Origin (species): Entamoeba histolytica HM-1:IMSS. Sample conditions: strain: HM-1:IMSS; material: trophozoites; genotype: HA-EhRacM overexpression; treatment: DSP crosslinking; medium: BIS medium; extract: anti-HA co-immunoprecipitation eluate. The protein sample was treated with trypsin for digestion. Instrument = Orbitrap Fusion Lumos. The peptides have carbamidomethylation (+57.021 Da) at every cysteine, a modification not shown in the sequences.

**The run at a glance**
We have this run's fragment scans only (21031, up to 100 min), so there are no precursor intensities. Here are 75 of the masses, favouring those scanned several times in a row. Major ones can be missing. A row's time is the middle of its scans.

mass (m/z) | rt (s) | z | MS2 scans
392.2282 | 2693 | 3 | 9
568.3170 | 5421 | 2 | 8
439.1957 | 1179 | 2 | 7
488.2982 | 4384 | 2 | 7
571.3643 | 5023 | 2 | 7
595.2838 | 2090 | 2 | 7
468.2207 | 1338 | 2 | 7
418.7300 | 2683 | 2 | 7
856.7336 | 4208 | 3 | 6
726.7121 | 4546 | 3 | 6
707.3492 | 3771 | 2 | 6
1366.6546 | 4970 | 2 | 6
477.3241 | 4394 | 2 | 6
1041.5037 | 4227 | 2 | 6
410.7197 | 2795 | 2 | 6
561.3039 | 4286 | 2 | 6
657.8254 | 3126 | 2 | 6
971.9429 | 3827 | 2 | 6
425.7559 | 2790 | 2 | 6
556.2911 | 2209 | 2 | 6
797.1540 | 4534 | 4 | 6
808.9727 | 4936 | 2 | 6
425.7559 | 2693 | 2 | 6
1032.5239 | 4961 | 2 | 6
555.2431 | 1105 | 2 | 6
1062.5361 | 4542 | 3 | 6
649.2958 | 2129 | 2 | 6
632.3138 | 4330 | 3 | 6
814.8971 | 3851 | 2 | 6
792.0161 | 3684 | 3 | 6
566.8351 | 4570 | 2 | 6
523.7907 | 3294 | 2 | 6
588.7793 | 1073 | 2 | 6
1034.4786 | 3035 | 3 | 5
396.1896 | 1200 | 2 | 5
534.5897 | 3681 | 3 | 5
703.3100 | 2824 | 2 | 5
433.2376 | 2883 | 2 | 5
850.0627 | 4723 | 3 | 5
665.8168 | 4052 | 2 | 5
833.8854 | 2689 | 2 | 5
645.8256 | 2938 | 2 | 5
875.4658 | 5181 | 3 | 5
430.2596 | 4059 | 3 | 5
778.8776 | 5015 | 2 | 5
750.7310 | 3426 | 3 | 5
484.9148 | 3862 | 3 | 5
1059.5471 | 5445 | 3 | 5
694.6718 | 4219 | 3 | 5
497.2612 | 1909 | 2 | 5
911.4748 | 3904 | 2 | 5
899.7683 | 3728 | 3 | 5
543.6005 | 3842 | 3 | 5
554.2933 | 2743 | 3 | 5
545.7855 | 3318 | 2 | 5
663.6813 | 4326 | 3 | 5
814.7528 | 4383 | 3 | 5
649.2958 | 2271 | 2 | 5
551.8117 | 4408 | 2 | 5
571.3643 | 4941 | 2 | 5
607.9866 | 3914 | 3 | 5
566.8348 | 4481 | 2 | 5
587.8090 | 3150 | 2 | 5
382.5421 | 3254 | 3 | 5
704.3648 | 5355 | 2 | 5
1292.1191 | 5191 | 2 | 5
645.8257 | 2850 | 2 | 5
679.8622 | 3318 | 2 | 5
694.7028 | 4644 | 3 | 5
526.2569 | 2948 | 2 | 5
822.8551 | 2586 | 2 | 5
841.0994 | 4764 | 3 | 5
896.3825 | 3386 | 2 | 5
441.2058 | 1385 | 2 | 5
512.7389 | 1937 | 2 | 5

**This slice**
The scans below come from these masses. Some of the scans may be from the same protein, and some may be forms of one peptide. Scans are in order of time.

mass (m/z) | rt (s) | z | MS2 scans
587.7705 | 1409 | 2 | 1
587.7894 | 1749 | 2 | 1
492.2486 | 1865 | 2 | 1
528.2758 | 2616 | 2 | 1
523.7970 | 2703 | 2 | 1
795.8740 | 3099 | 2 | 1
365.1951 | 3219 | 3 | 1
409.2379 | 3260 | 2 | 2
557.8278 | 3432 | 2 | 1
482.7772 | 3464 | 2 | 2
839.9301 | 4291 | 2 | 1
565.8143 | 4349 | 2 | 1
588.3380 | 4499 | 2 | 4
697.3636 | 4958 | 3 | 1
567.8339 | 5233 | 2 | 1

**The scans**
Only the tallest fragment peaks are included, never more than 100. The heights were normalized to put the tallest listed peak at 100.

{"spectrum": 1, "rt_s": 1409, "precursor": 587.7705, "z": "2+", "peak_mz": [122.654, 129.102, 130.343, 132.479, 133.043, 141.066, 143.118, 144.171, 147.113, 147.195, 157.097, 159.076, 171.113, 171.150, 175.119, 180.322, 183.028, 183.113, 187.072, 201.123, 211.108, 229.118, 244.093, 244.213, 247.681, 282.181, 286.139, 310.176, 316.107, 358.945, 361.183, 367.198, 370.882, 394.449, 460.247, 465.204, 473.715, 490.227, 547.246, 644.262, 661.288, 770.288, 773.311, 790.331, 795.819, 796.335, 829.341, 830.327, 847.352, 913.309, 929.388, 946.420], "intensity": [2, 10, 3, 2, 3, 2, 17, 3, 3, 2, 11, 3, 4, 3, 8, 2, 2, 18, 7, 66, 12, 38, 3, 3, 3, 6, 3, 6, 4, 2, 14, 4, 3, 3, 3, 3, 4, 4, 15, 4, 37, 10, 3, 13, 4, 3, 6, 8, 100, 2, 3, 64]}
Likeliest peptide: EVVGENGEGER, probability 99%
From: AIG1 family protein, putative (EHI_109120, B1N607)
Labelled peaks: 175.119: y1; 361.183: y3; 490.227: y4; 547.246: y5; 661.288: y6; 790.331: y7; 847.352: y8; 946.420: y9; 473.715: y9^2; 229.118: b2; 644.262: y6-NH3; 773.311: y7-NH3; 829.341: y8-H2O; 830.327: y8-NH3; 929.388: y9-NH3; 465.204: y9-NH3^2; 211.108: b2-H2O; 310.176: b3-H2O; 367.198: b4-H2O; 201.123: a2; 129.102: internal VG-CO; 157.097: internal VG; 159.076: internal GE-CO; 187.072: internal GE; 244.093: internal EN; 286.139: internal VGE

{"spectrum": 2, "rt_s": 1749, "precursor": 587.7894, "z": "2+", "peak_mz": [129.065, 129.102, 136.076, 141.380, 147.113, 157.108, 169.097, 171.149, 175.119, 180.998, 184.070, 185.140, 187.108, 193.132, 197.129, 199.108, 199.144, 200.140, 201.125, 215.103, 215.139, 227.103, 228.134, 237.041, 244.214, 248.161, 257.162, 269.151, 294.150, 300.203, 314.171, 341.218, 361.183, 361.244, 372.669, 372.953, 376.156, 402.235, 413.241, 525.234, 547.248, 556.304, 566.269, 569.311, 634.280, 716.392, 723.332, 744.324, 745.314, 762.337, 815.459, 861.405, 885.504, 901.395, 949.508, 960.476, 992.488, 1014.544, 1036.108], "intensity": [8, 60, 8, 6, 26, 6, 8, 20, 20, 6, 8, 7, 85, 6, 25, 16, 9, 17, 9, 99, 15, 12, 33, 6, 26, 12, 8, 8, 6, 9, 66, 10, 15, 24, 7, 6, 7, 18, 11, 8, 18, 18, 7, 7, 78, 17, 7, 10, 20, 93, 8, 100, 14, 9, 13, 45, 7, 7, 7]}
Likeliest peptide: DVVVQSGEGER, probability 99%
From: a variant or close relative of AIG1 family protein, putative (EHI_109120, B1N607)
Labelled peaks: 175.119: y1; 361.183: y3; 547.248: y5; 634.280: y6; 762.337: y7; 861.405: y8; 960.476: y9; 215.103: b2; 314.171: b3; 413.241: b4; 157.108: y1-H2O; 744.324: y7-H2O; 745.314: y7-NH3; 372.669: y7-H2O^2; 187.108: a2; 171.149: internal VV-CO; 199.144: internal VV; 200.140: internal VQ-CO; 228.134: internal VQ

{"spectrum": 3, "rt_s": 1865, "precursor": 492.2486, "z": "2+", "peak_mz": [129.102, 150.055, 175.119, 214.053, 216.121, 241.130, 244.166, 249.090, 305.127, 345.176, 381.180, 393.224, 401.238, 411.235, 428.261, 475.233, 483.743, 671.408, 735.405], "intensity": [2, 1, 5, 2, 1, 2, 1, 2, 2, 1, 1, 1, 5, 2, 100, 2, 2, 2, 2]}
Likeliest peptide: TM[+15.9949]IQIM[+15.9949]SK, probability 90%
From: AIG1 family protein, putative (EHI_109120, B1N607)
Labelled peaks: 381.180: y3; 735.405: y6; 249.090: b2; 129.102: y1-H2O; 671.408: y6-CH4SO; 483.743: p-NH3^2

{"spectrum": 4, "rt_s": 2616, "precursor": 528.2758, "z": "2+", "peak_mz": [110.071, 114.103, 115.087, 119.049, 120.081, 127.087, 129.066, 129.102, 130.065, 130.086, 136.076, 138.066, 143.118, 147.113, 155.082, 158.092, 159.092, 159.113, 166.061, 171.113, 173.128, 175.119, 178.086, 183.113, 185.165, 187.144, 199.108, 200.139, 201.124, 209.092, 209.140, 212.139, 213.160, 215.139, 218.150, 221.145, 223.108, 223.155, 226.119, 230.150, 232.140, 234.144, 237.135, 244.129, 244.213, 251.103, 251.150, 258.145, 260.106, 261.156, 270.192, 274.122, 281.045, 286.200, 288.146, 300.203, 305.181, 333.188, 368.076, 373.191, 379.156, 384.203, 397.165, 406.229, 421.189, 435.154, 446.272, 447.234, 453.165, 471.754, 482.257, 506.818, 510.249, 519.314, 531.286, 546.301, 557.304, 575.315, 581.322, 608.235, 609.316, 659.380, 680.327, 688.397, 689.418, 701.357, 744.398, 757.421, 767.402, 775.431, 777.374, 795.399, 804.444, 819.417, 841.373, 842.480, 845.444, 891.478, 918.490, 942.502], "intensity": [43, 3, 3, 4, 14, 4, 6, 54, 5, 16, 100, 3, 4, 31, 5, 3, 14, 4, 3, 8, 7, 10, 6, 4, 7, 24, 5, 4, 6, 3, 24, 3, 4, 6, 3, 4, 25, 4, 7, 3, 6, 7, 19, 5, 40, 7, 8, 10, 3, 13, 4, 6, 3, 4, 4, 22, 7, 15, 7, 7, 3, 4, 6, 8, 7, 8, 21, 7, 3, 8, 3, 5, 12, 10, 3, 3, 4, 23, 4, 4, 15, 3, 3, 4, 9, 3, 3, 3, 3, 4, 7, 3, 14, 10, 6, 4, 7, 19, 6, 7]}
Likeliest peptide: HVCIVWNK, probability 99%
From: AIG1 family protein, putative (EHI_109120, B1N607)
Labelled peaks: 147.113: y1; 261.156: y2; 447.234: y3; 546.301: y4; 659.380: y5; 819.417: y6; 918.490: y7; 237.135: b2; 397.165: b3; 510.249: b4; 609.316: b5; 795.399: b6; 129.102: y1-H2O; 130.086: y1-NH3; 244.129: y2-NH3; 379.156: b3-H2O; 209.140: a2; 482.257: a4; 581.322: a5; 767.402: a6; 373.191: internal VCI; 110.071: imm H; 159.092: imm W

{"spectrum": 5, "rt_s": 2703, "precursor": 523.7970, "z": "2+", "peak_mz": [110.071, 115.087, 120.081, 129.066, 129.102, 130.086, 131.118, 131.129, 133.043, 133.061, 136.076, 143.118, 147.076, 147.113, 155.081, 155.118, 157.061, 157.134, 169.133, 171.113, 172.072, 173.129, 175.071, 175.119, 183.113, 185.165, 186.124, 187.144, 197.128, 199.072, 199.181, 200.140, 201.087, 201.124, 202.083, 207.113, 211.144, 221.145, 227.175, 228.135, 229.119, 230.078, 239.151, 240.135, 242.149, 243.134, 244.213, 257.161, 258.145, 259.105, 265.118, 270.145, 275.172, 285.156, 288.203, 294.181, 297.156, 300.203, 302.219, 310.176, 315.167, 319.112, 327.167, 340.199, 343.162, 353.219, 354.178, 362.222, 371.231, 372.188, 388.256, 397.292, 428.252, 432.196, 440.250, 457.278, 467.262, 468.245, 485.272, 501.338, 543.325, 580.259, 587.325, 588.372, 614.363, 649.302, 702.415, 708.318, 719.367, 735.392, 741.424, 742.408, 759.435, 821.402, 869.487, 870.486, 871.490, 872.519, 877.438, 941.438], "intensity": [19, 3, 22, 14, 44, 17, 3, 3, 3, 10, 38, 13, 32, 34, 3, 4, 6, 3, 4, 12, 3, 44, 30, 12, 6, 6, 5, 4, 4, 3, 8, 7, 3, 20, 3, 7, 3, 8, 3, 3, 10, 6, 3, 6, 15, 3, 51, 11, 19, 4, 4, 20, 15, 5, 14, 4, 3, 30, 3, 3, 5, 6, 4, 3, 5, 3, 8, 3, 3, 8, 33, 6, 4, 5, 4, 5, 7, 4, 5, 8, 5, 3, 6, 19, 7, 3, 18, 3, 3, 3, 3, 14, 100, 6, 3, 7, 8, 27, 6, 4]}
Likeliest peptide: SSLGNSILQK, probability 99%
From: a variant or close relative of AIG1 family protein, putative (EHI_109120, B1N607)
Labelled peaks: 147.113: y1; 275.172: y2; 388.256: y3; 501.338: y4; 588.372: y5; 702.415: y6; 759.435: y7; 872.519: y8; 175.071: b2; 129.102: y1-H2O; 130.086: y1-NH3; 257.161: y2-H2O; 258.145: y2-NH3; 371.231: y3-NH3; 741.424: y7-H2O; 742.408: y7-NH3; 428.252: y8-NH3^2; 157.061: b2-H2O; 270.145: b3-H2O; 327.167: b4-H2O; 147.076: a2; 259.105: internal GNS; 285.156: internal LGN; 297.156: internal NSI-H2O; 315.167: internal NSI; 372.188: internal SLGN

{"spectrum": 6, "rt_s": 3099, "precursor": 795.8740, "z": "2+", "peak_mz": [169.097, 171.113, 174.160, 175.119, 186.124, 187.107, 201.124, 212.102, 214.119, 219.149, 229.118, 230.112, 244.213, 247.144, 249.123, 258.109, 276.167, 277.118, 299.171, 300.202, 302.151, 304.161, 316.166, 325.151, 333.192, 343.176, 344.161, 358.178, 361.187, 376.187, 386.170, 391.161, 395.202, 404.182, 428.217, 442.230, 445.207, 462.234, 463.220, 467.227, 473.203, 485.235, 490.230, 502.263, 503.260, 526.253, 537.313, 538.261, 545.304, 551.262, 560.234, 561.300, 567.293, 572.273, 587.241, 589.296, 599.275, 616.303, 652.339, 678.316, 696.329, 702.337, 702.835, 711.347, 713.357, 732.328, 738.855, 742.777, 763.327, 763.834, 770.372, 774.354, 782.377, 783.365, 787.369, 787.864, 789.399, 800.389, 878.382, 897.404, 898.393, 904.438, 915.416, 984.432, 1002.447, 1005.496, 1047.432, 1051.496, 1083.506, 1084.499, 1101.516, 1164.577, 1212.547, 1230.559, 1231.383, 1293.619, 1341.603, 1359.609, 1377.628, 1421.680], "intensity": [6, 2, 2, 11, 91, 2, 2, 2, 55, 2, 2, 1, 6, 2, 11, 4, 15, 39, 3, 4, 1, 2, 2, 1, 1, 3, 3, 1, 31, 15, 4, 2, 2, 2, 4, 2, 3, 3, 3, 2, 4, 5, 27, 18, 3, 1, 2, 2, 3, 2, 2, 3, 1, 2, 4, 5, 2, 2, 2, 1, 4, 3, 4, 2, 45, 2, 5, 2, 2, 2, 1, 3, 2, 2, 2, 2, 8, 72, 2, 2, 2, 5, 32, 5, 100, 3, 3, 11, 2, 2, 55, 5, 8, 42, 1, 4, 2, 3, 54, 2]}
Likeliest peptide: NVFEVSDSPNPETR, probability 99%
From: AIG1 family protein, putative (EHI_109120, B1N607)
Labelled peaks: 175.119: y1; 276.167: y2; 502.263: y4; 616.303: y5; 713.357: y6; 800.389: y7; 915.416: y8; 1002.447: y9; 1101.516: y10; 551.262: y10^2; 1230.559: y11; 1377.628: y12; 738.855: y13^2; 214.119: b2; 361.187: b3; 490.230: b4; 589.296: b5; 878.382: b8; 485.235: y4-NH3; 599.275: y5-NH3; 696.329: y6-NH3; 782.377: y7-H2O; 783.365: y7-NH3; 897.404: y8-H2O; 898.393: y8-NH3; 984.432: y9-H2O; 1083.506: y10-H2O; 1084.499: y10-NH3; 1212.547: y11-H2O; 1359.609: y12-H2O; 343.176: b3-H2O; 344.161: b3-NH3; 473.203: b4-NH3; 572.273: b5-NH3; 186.124: a2; 333.192: a3; 462.234: a4; 561.300: a5; 169.097: internal VS-H2O; 187.107: internal VS; 201.124: internal EV-CO; 212.102: internal PN; 219.149: internal VF-CO; 229.118: internal EV; 247.144: internal VF; 249.123: internal FE-CO; 277.118: internal FE; 358.178: internal VFE-H2O; 376.187: internal VFE; 463.220: internal FEVS

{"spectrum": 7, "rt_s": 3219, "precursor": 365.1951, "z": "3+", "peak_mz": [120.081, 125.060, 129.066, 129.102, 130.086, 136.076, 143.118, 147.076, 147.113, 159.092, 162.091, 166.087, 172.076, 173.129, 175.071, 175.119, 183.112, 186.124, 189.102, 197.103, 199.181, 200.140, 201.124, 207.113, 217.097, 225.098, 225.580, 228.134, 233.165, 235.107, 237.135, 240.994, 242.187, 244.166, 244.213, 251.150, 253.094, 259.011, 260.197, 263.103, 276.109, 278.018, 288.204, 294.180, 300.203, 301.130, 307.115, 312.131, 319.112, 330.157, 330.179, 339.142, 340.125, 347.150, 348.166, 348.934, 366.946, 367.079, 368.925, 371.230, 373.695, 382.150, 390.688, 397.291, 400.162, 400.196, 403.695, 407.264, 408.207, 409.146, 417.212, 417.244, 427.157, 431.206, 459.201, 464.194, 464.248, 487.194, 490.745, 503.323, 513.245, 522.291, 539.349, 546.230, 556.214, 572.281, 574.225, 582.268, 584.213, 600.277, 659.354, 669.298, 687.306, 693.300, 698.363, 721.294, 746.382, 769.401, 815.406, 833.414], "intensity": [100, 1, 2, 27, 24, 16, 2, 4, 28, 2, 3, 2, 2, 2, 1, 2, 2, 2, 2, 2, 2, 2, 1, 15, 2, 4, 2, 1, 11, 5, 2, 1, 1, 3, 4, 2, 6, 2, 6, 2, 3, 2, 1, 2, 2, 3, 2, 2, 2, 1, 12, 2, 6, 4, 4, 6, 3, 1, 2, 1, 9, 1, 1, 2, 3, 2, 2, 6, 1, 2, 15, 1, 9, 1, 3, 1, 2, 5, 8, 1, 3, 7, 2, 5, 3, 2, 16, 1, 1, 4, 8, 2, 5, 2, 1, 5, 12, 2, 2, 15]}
Likeliest peptide: IFSSHDFLK, probability 99%
From: AIG1 family protein, putative (EHI_109120, B1N607)
Labelled peaks: 147.113: y1; 260.197: y2; 407.264: y3; 522.291: y4; 659.354: y5; 330.179: y5^2; 746.382: y6; 373.695: y6^2; 833.414: y7; 417.212: y7^2; 490.745: y8^2; 572.281: b5; 687.306: b6; 129.102: y1-H2O; 130.086: y1-NH3; 242.187: y2-H2O; 815.406: y7-H2O; 408.207: y7-H2O^2; 669.298: b6-H2O; 233.165: a2; 147.076: internal SS-CO; 175.071: internal SS; 197.103: internal SH-CO; 207.113: internal FS-CO; 217.097: internal FS-H2O; 225.098: internal SH; 235.107: internal FS; 253.094: internal HD; 263.103: internal DF; 312.131: internal SSH; 340.125: internal SHD; 400.162: internal HDF; 427.157: internal SSHD; 459.201: internal FSSH; 487.194: internal SHDF; 513.245: internal HDFL; 120.081: imm F

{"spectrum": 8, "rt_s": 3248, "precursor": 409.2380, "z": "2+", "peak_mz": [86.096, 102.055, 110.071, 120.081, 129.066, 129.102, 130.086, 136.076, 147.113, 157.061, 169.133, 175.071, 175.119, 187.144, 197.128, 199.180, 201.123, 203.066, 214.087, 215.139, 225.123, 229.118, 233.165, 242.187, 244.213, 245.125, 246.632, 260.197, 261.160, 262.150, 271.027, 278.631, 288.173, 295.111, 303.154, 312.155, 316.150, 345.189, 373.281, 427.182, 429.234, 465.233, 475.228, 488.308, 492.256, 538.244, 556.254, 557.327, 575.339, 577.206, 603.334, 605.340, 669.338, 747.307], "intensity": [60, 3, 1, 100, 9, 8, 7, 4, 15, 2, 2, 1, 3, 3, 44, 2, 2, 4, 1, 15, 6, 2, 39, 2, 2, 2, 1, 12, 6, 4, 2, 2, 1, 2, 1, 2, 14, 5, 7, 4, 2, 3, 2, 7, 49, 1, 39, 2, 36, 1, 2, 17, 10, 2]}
Likeliest peptide: EISDLLK, probability 90%
Labelled peaks: 147.113: y1; 260.197: y2; 373.281: y3; 488.308: y4; 575.339: y5; 288.173: y5^2; 129.102: y1-H2O; 130.086: y1-NH3; 242.187: y2-H2O; 557.327: y5-H2O; 225.123: b2-H2O; 312.155: b3-H2O; 427.182: b4-H2O; 102.055: a1; 215.139: a2; 316.150: internal ISD; 429.234: internal ISDL; 86.096: imm L/I

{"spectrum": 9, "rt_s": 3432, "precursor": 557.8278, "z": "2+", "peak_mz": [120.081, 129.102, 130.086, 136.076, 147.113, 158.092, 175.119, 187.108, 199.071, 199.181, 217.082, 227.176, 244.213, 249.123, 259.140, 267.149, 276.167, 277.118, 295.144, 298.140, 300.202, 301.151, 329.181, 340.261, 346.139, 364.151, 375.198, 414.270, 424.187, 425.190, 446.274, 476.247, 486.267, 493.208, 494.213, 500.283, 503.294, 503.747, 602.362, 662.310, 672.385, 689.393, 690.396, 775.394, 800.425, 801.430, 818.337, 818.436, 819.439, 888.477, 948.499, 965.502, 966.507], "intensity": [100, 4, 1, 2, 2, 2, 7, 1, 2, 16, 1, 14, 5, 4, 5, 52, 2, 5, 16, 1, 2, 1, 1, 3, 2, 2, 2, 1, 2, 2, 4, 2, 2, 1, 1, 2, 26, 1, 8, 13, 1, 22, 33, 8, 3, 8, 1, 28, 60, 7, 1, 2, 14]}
Likeliest peptide: LLLIGETGNGK, probability 90%
From: AIG1 family protein, putative (EHI_109120, B1N607)
Labelled peaks: 147.113: y1; 375.198: y4; 476.247: y5; 662.310: y7; 775.394: y8; 888.477: y9; 227.176: b2; 340.261: b3; 129.102: y1-H2O; 130.086: y1-NH3; 187.108: y2-NH3; 301.151: y3-NH3; 199.181: a2
Looks chimeric with: FFESVGGITR (2+, m/z 556.79): 175.119: y1; 276.167: y2; 295.144: b2; 424.187: b3; 446.274: y4; 503.294: y5; 602.362: y6; 689.393: y7; 818.436: y8; 965.502: y9

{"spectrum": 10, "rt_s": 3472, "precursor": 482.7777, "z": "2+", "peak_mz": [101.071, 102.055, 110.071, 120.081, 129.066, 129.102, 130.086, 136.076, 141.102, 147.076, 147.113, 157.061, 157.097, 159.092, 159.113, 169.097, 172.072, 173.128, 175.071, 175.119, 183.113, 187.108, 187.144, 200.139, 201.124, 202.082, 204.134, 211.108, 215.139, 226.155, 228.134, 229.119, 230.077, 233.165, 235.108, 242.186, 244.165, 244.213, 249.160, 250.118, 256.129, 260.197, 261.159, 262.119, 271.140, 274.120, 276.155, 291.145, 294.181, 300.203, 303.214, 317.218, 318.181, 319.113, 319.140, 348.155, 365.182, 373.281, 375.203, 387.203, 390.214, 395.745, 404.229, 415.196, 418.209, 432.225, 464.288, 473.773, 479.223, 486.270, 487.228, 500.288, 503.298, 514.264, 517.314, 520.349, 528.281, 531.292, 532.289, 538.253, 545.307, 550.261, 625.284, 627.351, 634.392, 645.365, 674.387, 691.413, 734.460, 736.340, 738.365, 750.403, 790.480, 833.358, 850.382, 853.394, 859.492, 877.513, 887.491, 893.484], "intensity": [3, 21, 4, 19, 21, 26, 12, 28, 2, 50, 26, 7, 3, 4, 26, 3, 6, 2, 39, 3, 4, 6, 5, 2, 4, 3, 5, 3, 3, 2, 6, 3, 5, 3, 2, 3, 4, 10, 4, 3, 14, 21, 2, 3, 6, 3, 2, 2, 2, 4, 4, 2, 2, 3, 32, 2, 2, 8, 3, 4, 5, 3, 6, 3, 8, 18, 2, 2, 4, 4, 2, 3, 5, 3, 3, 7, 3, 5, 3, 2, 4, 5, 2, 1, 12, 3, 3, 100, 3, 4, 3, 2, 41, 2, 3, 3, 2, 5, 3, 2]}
Likeliest peptide: SSVGNFILK, probability 99%
From: AIG1 family protein, putative (EHI_109120, B1N607)
Labelled peaks: 147.113: y1; 260.197: y2; 373.281: y3; 520.349: y4; 634.392: y5; 691.413: y6; 790.480: y7; 395.745: y7^2; 877.513: y8; 175.071: b2; 129.102: y1-H2O; 130.086: y1-NH3; 242.186: y2-H2O; 674.387: y6-NH3; 157.061: b2-H2O; 256.129: b3-H2O; 147.076: a2; 473.773: p-H2O^2; 157.097: internal VG; 159.113: internal SV-CO; 169.097: internal SV-H2O; 172.072: internal GN; 187.108: internal SV; 233.165: internal FI-CO; 261.159: internal FI; 262.119: internal NF; 271.140: internal VGN; 319.140: internal GNF; 375.203: internal NFI; 418.209: internal VGNF; 432.225: internal GNFI; 120.081: imm F
Looks chimeric with: LDISDEFK (2+, m/z 483.74): 229.119: b2; 294.181: y2; 538.253: y4; 625.284: y5; 738.365: y6; 853.394: y7

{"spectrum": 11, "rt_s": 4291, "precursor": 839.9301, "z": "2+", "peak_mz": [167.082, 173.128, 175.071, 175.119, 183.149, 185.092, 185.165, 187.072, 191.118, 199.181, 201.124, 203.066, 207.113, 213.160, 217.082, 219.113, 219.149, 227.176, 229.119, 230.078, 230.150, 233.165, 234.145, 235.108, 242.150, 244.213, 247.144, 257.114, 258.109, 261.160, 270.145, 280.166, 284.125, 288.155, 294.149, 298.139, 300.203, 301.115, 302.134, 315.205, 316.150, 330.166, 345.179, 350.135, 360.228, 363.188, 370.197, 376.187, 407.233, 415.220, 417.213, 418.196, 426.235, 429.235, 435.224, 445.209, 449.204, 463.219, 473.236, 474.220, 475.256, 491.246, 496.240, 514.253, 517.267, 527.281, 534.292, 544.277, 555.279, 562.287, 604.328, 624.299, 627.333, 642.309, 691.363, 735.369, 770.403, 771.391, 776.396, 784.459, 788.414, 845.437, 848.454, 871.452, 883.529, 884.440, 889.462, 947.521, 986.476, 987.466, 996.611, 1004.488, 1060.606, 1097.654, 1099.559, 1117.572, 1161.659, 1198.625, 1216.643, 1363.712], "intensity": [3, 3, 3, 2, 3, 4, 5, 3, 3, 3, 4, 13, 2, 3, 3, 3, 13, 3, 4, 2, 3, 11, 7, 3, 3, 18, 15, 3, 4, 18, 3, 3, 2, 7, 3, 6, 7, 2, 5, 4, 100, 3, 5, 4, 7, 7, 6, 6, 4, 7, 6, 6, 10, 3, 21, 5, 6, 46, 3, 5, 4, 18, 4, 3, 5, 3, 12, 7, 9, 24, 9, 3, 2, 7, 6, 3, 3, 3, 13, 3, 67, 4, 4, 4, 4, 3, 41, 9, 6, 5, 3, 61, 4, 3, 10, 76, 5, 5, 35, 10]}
Likeliest peptide: SDLFVIDTPSLQESK, probability 99%
From: AIG1 family protein, putative (EHI_109120, B1N607)
Labelled peaks: 234.145: y2; 363.188: y3; 491.246: y4; 604.328: y5; 691.363: y6; 788.414: y7; 889.462: y8; 1004.488: y9; 1117.572: y10; 1216.643: y11; 1363.712: y12; 203.066: b2; 316.150: b3; 463.219: b4; 562.287: b5; 345.179: y3-H2O; 473.236: y4-H2O; 474.220: y4-NH3; 770.403: y7-H2O; 771.391: y7-NH3; 871.452: y8-H2O; 986.476: y9-H2O; 987.466: y9-NH3; 1099.559: y10-H2O; 1198.625: y11-H2O; 298.139: b3-H2O; 445.209: b4-H2O; 544.277: b5-H2O; 175.071: a2; 288.155: a3; 435.224: a4; 534.292: a5; 167.082: internal PS-H2O; 173.128: internal SL-CO; 185.092: internal PS; 185.165: internal VI-CO; 201.124: internal SL; 213.160: internal VI; 217.082: internal DT; 219.149: internal FV-CO; 229.119: internal DL; 233.165: internal LF-CO; 242.150: internal LQ; 247.144: internal FV; 258.109: internal QE; 261.160: internal LF; 330.166: internal IDT; 360.228: internal LFV; 376.187: internal DLF; 426.235: internal PSLQ; 429.235: internal VIDT; 475.256: internal DLFV; 555.279: internal PSLQE; 642.309: internal PSLQES

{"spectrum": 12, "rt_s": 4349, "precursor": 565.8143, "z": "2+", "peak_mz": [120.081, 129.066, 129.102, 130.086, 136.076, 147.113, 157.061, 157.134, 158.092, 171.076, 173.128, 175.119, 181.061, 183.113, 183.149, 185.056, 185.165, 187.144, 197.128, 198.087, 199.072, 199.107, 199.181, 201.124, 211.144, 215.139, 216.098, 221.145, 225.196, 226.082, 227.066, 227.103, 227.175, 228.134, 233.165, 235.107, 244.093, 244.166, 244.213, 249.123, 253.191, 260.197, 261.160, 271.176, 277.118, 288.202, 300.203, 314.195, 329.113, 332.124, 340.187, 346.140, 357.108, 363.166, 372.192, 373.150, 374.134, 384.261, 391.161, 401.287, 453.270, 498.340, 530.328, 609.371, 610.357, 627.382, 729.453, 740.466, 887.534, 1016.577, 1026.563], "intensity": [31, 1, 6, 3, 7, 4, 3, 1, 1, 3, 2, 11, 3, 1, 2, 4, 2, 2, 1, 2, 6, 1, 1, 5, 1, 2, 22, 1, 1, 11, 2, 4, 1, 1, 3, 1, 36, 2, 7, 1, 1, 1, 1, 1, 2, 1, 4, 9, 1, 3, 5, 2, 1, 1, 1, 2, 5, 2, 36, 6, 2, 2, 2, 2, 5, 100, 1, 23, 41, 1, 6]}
Likeliest peptide: NEFIPELLR, probability 70% / NEFLPELLR, probability 30%
From: AIG1 family protein, putative (EHI_109120, B1N607)
Labelled peaks (first sequence): 175.119: y1; 288.202: y2; 401.287: y3; 530.328: y4; 627.382: y5; 314.195: y5^2; 740.466: y6; 887.534: y7; 1016.577: y8; 244.093: b2; 391.161: b3; 158.092: y1-NH3; 271.176: y2-NH3; 384.261: y3-NH3; 609.371: y5-H2O; 610.357: y5-NH3; 226.082: b2-H2O; 227.066: b2-NH3; 373.150: b3-H2O; 374.134: b3-NH3; 216.098: a2; 363.166: a3; 183.149: internal IP-CO; 199.107: internal PE-CO; 199.181: internal LL-CO; 211.144: internal IP; 227.103: internal PE; 227.175: internal LL; 233.165: internal FI-CO; 249.123: internal EF-CO; 261.160: internal FI; 277.118: internal EF; 340.187: internal IPE; 453.270: internal IPEL; 120.081: imm F

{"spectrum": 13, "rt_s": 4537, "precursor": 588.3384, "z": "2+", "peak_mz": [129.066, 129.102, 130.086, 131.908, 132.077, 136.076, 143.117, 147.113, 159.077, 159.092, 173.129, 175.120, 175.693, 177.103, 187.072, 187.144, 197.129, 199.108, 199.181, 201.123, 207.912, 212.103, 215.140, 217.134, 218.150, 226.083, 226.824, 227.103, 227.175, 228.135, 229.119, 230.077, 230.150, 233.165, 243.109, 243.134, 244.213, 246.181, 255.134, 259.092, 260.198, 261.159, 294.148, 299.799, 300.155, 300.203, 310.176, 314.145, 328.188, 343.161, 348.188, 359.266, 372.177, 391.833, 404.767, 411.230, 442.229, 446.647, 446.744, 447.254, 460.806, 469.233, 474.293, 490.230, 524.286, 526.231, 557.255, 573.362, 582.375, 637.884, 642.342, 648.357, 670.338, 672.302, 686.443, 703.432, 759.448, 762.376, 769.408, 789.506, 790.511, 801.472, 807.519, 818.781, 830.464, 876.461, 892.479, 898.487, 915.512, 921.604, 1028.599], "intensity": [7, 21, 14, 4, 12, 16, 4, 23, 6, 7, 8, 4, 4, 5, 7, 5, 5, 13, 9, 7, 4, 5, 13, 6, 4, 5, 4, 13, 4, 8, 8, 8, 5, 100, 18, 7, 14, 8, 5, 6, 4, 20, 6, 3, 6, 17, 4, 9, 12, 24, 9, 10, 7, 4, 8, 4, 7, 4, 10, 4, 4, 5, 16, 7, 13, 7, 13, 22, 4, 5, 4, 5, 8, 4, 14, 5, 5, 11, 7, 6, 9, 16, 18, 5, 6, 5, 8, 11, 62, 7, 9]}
Likeliest peptide: FLNDIVDIVK, probability 99%
From: AIG1 family protein, putative (EHI_109120, B1N607)
Labelled peaks: 147.113: y1; 246.181: y2; 359.266: y3; 474.293: y4; 573.362: y5; 686.443: y6; 801.472: y7; 915.512: y8; 1028.599: y9; 261.159: b2; 490.230: b4; 129.102: y1-H2O; 130.086: y1-NH3; 898.487: y8-NH3; 233.165: a2; 328.188: internal DIV; 343.161: internal LND; 442.229: internal NDIV

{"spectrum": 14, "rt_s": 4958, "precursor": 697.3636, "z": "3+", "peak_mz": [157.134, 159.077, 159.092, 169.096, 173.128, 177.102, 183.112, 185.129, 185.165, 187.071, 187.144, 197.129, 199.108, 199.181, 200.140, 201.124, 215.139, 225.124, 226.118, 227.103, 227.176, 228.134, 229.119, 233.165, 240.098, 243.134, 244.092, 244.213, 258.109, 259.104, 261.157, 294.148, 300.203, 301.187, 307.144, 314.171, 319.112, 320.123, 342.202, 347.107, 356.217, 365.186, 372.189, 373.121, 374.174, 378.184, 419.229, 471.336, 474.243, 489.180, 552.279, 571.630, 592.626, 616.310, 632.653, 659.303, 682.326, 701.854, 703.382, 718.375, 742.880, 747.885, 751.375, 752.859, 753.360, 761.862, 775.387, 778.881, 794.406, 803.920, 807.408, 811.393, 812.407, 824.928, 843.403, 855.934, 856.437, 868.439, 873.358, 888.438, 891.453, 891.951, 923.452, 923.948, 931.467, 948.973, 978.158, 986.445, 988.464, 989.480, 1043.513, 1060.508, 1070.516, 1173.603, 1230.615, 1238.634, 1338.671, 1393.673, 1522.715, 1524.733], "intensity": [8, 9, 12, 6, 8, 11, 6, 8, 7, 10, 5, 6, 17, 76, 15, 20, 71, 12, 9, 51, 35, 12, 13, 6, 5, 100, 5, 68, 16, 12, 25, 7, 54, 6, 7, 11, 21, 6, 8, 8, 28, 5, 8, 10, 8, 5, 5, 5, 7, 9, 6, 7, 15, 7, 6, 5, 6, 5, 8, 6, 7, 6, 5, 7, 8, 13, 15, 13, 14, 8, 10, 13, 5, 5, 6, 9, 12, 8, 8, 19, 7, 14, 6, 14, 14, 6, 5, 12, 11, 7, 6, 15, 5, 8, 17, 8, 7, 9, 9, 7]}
Likeliest peptide: IIELVEYGIEHLEYQNK, probability 99%
From: HECT-type E3 ubiquitin transferase (EHI_104570, C4LZ66)
Labelled peaks: 261.157: y2; 552.279: y4; 794.406: y6; 931.467: y7; 1060.508: y8; 1173.603: y9; 1230.615: y10; 1393.673: y11; 1522.715: y12; 761.862: y12^2; 811.393: y13^2; 227.176: b2; 356.217: b3; 372.189: y3-NH3; 752.859: y12-H2O^2; 753.360: y12-NH3^2; 923.452: y15-H2O^2; 923.948: y15-NH3^2; 199.181: a2; 342.202: internal ELV

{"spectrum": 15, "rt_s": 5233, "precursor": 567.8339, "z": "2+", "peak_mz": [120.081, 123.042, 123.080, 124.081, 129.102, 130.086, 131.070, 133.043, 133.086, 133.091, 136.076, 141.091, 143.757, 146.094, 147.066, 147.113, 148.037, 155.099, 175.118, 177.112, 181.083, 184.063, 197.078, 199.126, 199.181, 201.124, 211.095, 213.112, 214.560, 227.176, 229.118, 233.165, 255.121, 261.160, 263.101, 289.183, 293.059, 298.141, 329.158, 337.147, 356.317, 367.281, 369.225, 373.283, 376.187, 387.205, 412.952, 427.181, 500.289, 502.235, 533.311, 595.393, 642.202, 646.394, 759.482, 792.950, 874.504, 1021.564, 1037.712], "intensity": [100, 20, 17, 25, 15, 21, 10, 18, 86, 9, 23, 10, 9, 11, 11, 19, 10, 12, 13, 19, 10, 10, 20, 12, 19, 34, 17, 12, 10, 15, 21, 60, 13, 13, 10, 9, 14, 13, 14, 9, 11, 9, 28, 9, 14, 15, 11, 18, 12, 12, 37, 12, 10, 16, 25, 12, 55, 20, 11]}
Likeliest peptide: LFDLICLIK, probability 99%
From: HECT-type E3 ubiquitin transferase (EHI_104570, C4LZ66)
Labelled peaks: 147.113: y1; 373.283: y3; 533.311: y4; 646.394: y5; 759.482: y6; 874.504: y7; 1021.564: y8; 261.160: b2; 376.187: b3; 129.102: y1-H2O; 130.086: y1-NH3; 233.165: a2; 387.205: internal LIC; 500.289: internal LICL; 502.235: internal DLIC; 120.081: imm F; 133.043: imm C(cam)

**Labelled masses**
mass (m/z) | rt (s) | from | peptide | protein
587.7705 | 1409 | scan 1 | EVVGENGEGER | AIG1 family protein, putative (B1N607)
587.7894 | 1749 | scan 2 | DVVVQSGEGER | a variant or close relative of AIG1 family protein, putative (B1N607)
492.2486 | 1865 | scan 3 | TM[+15.9949]IQIM[+15.9949]SK | AIG1 family protein, putative (B1N607)
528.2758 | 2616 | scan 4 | HVCIVWNK | AIG1 family protein, putative (B1N607)
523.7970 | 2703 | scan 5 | SSLGNSILQK | a variant or close relative of AIG1 family protein, putative (B1N607)
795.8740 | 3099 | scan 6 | NVFEVSDSPNPETR | AIG1 family protein, putative (B1N607)
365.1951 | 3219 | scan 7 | IFSSHDFLK | AIG1 family protein, putative (B1N607)
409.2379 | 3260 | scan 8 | EISDLLK | -
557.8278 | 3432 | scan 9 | LLLIGETGNGK | AIG1 family protein, putative (B1N607)
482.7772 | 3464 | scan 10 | SSVGNFILK | AIG1 family protein, putative (B1N607)
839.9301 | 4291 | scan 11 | SDLFVIDTPSLQESK | AIG1 family protein, putative (B1N607)
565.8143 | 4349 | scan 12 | NEFIPELLR (I or L uncertain) | AIG1 family protein, putative (B1N607)
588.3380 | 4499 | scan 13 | FLNDIVDIVK | AIG1 family protein, putative (B1N607)
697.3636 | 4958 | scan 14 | IIELVEYGIEHLEYQNK | HECT-type E3 ubiquitin transferase (C4LZ66)
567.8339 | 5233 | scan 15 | LFDLICLIK | HECT-type E3 ubiquitin transferase (C4LZ66)

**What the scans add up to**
- Scans 1, 2, 3, 4, 5, 6, 7, 9, 10, 11, 12 and 13: 12 peptides of AIG1 family protein, putative (EHI_109120, B1N607) or of its close relatives.
- Scans 14 and 15: 2 peptides of HECT-type E3 ubiquitin transferase (EHI_104570, C4LZ66). These scans cover residues 1045-1053 and 1088-1104 of its 2416 residues.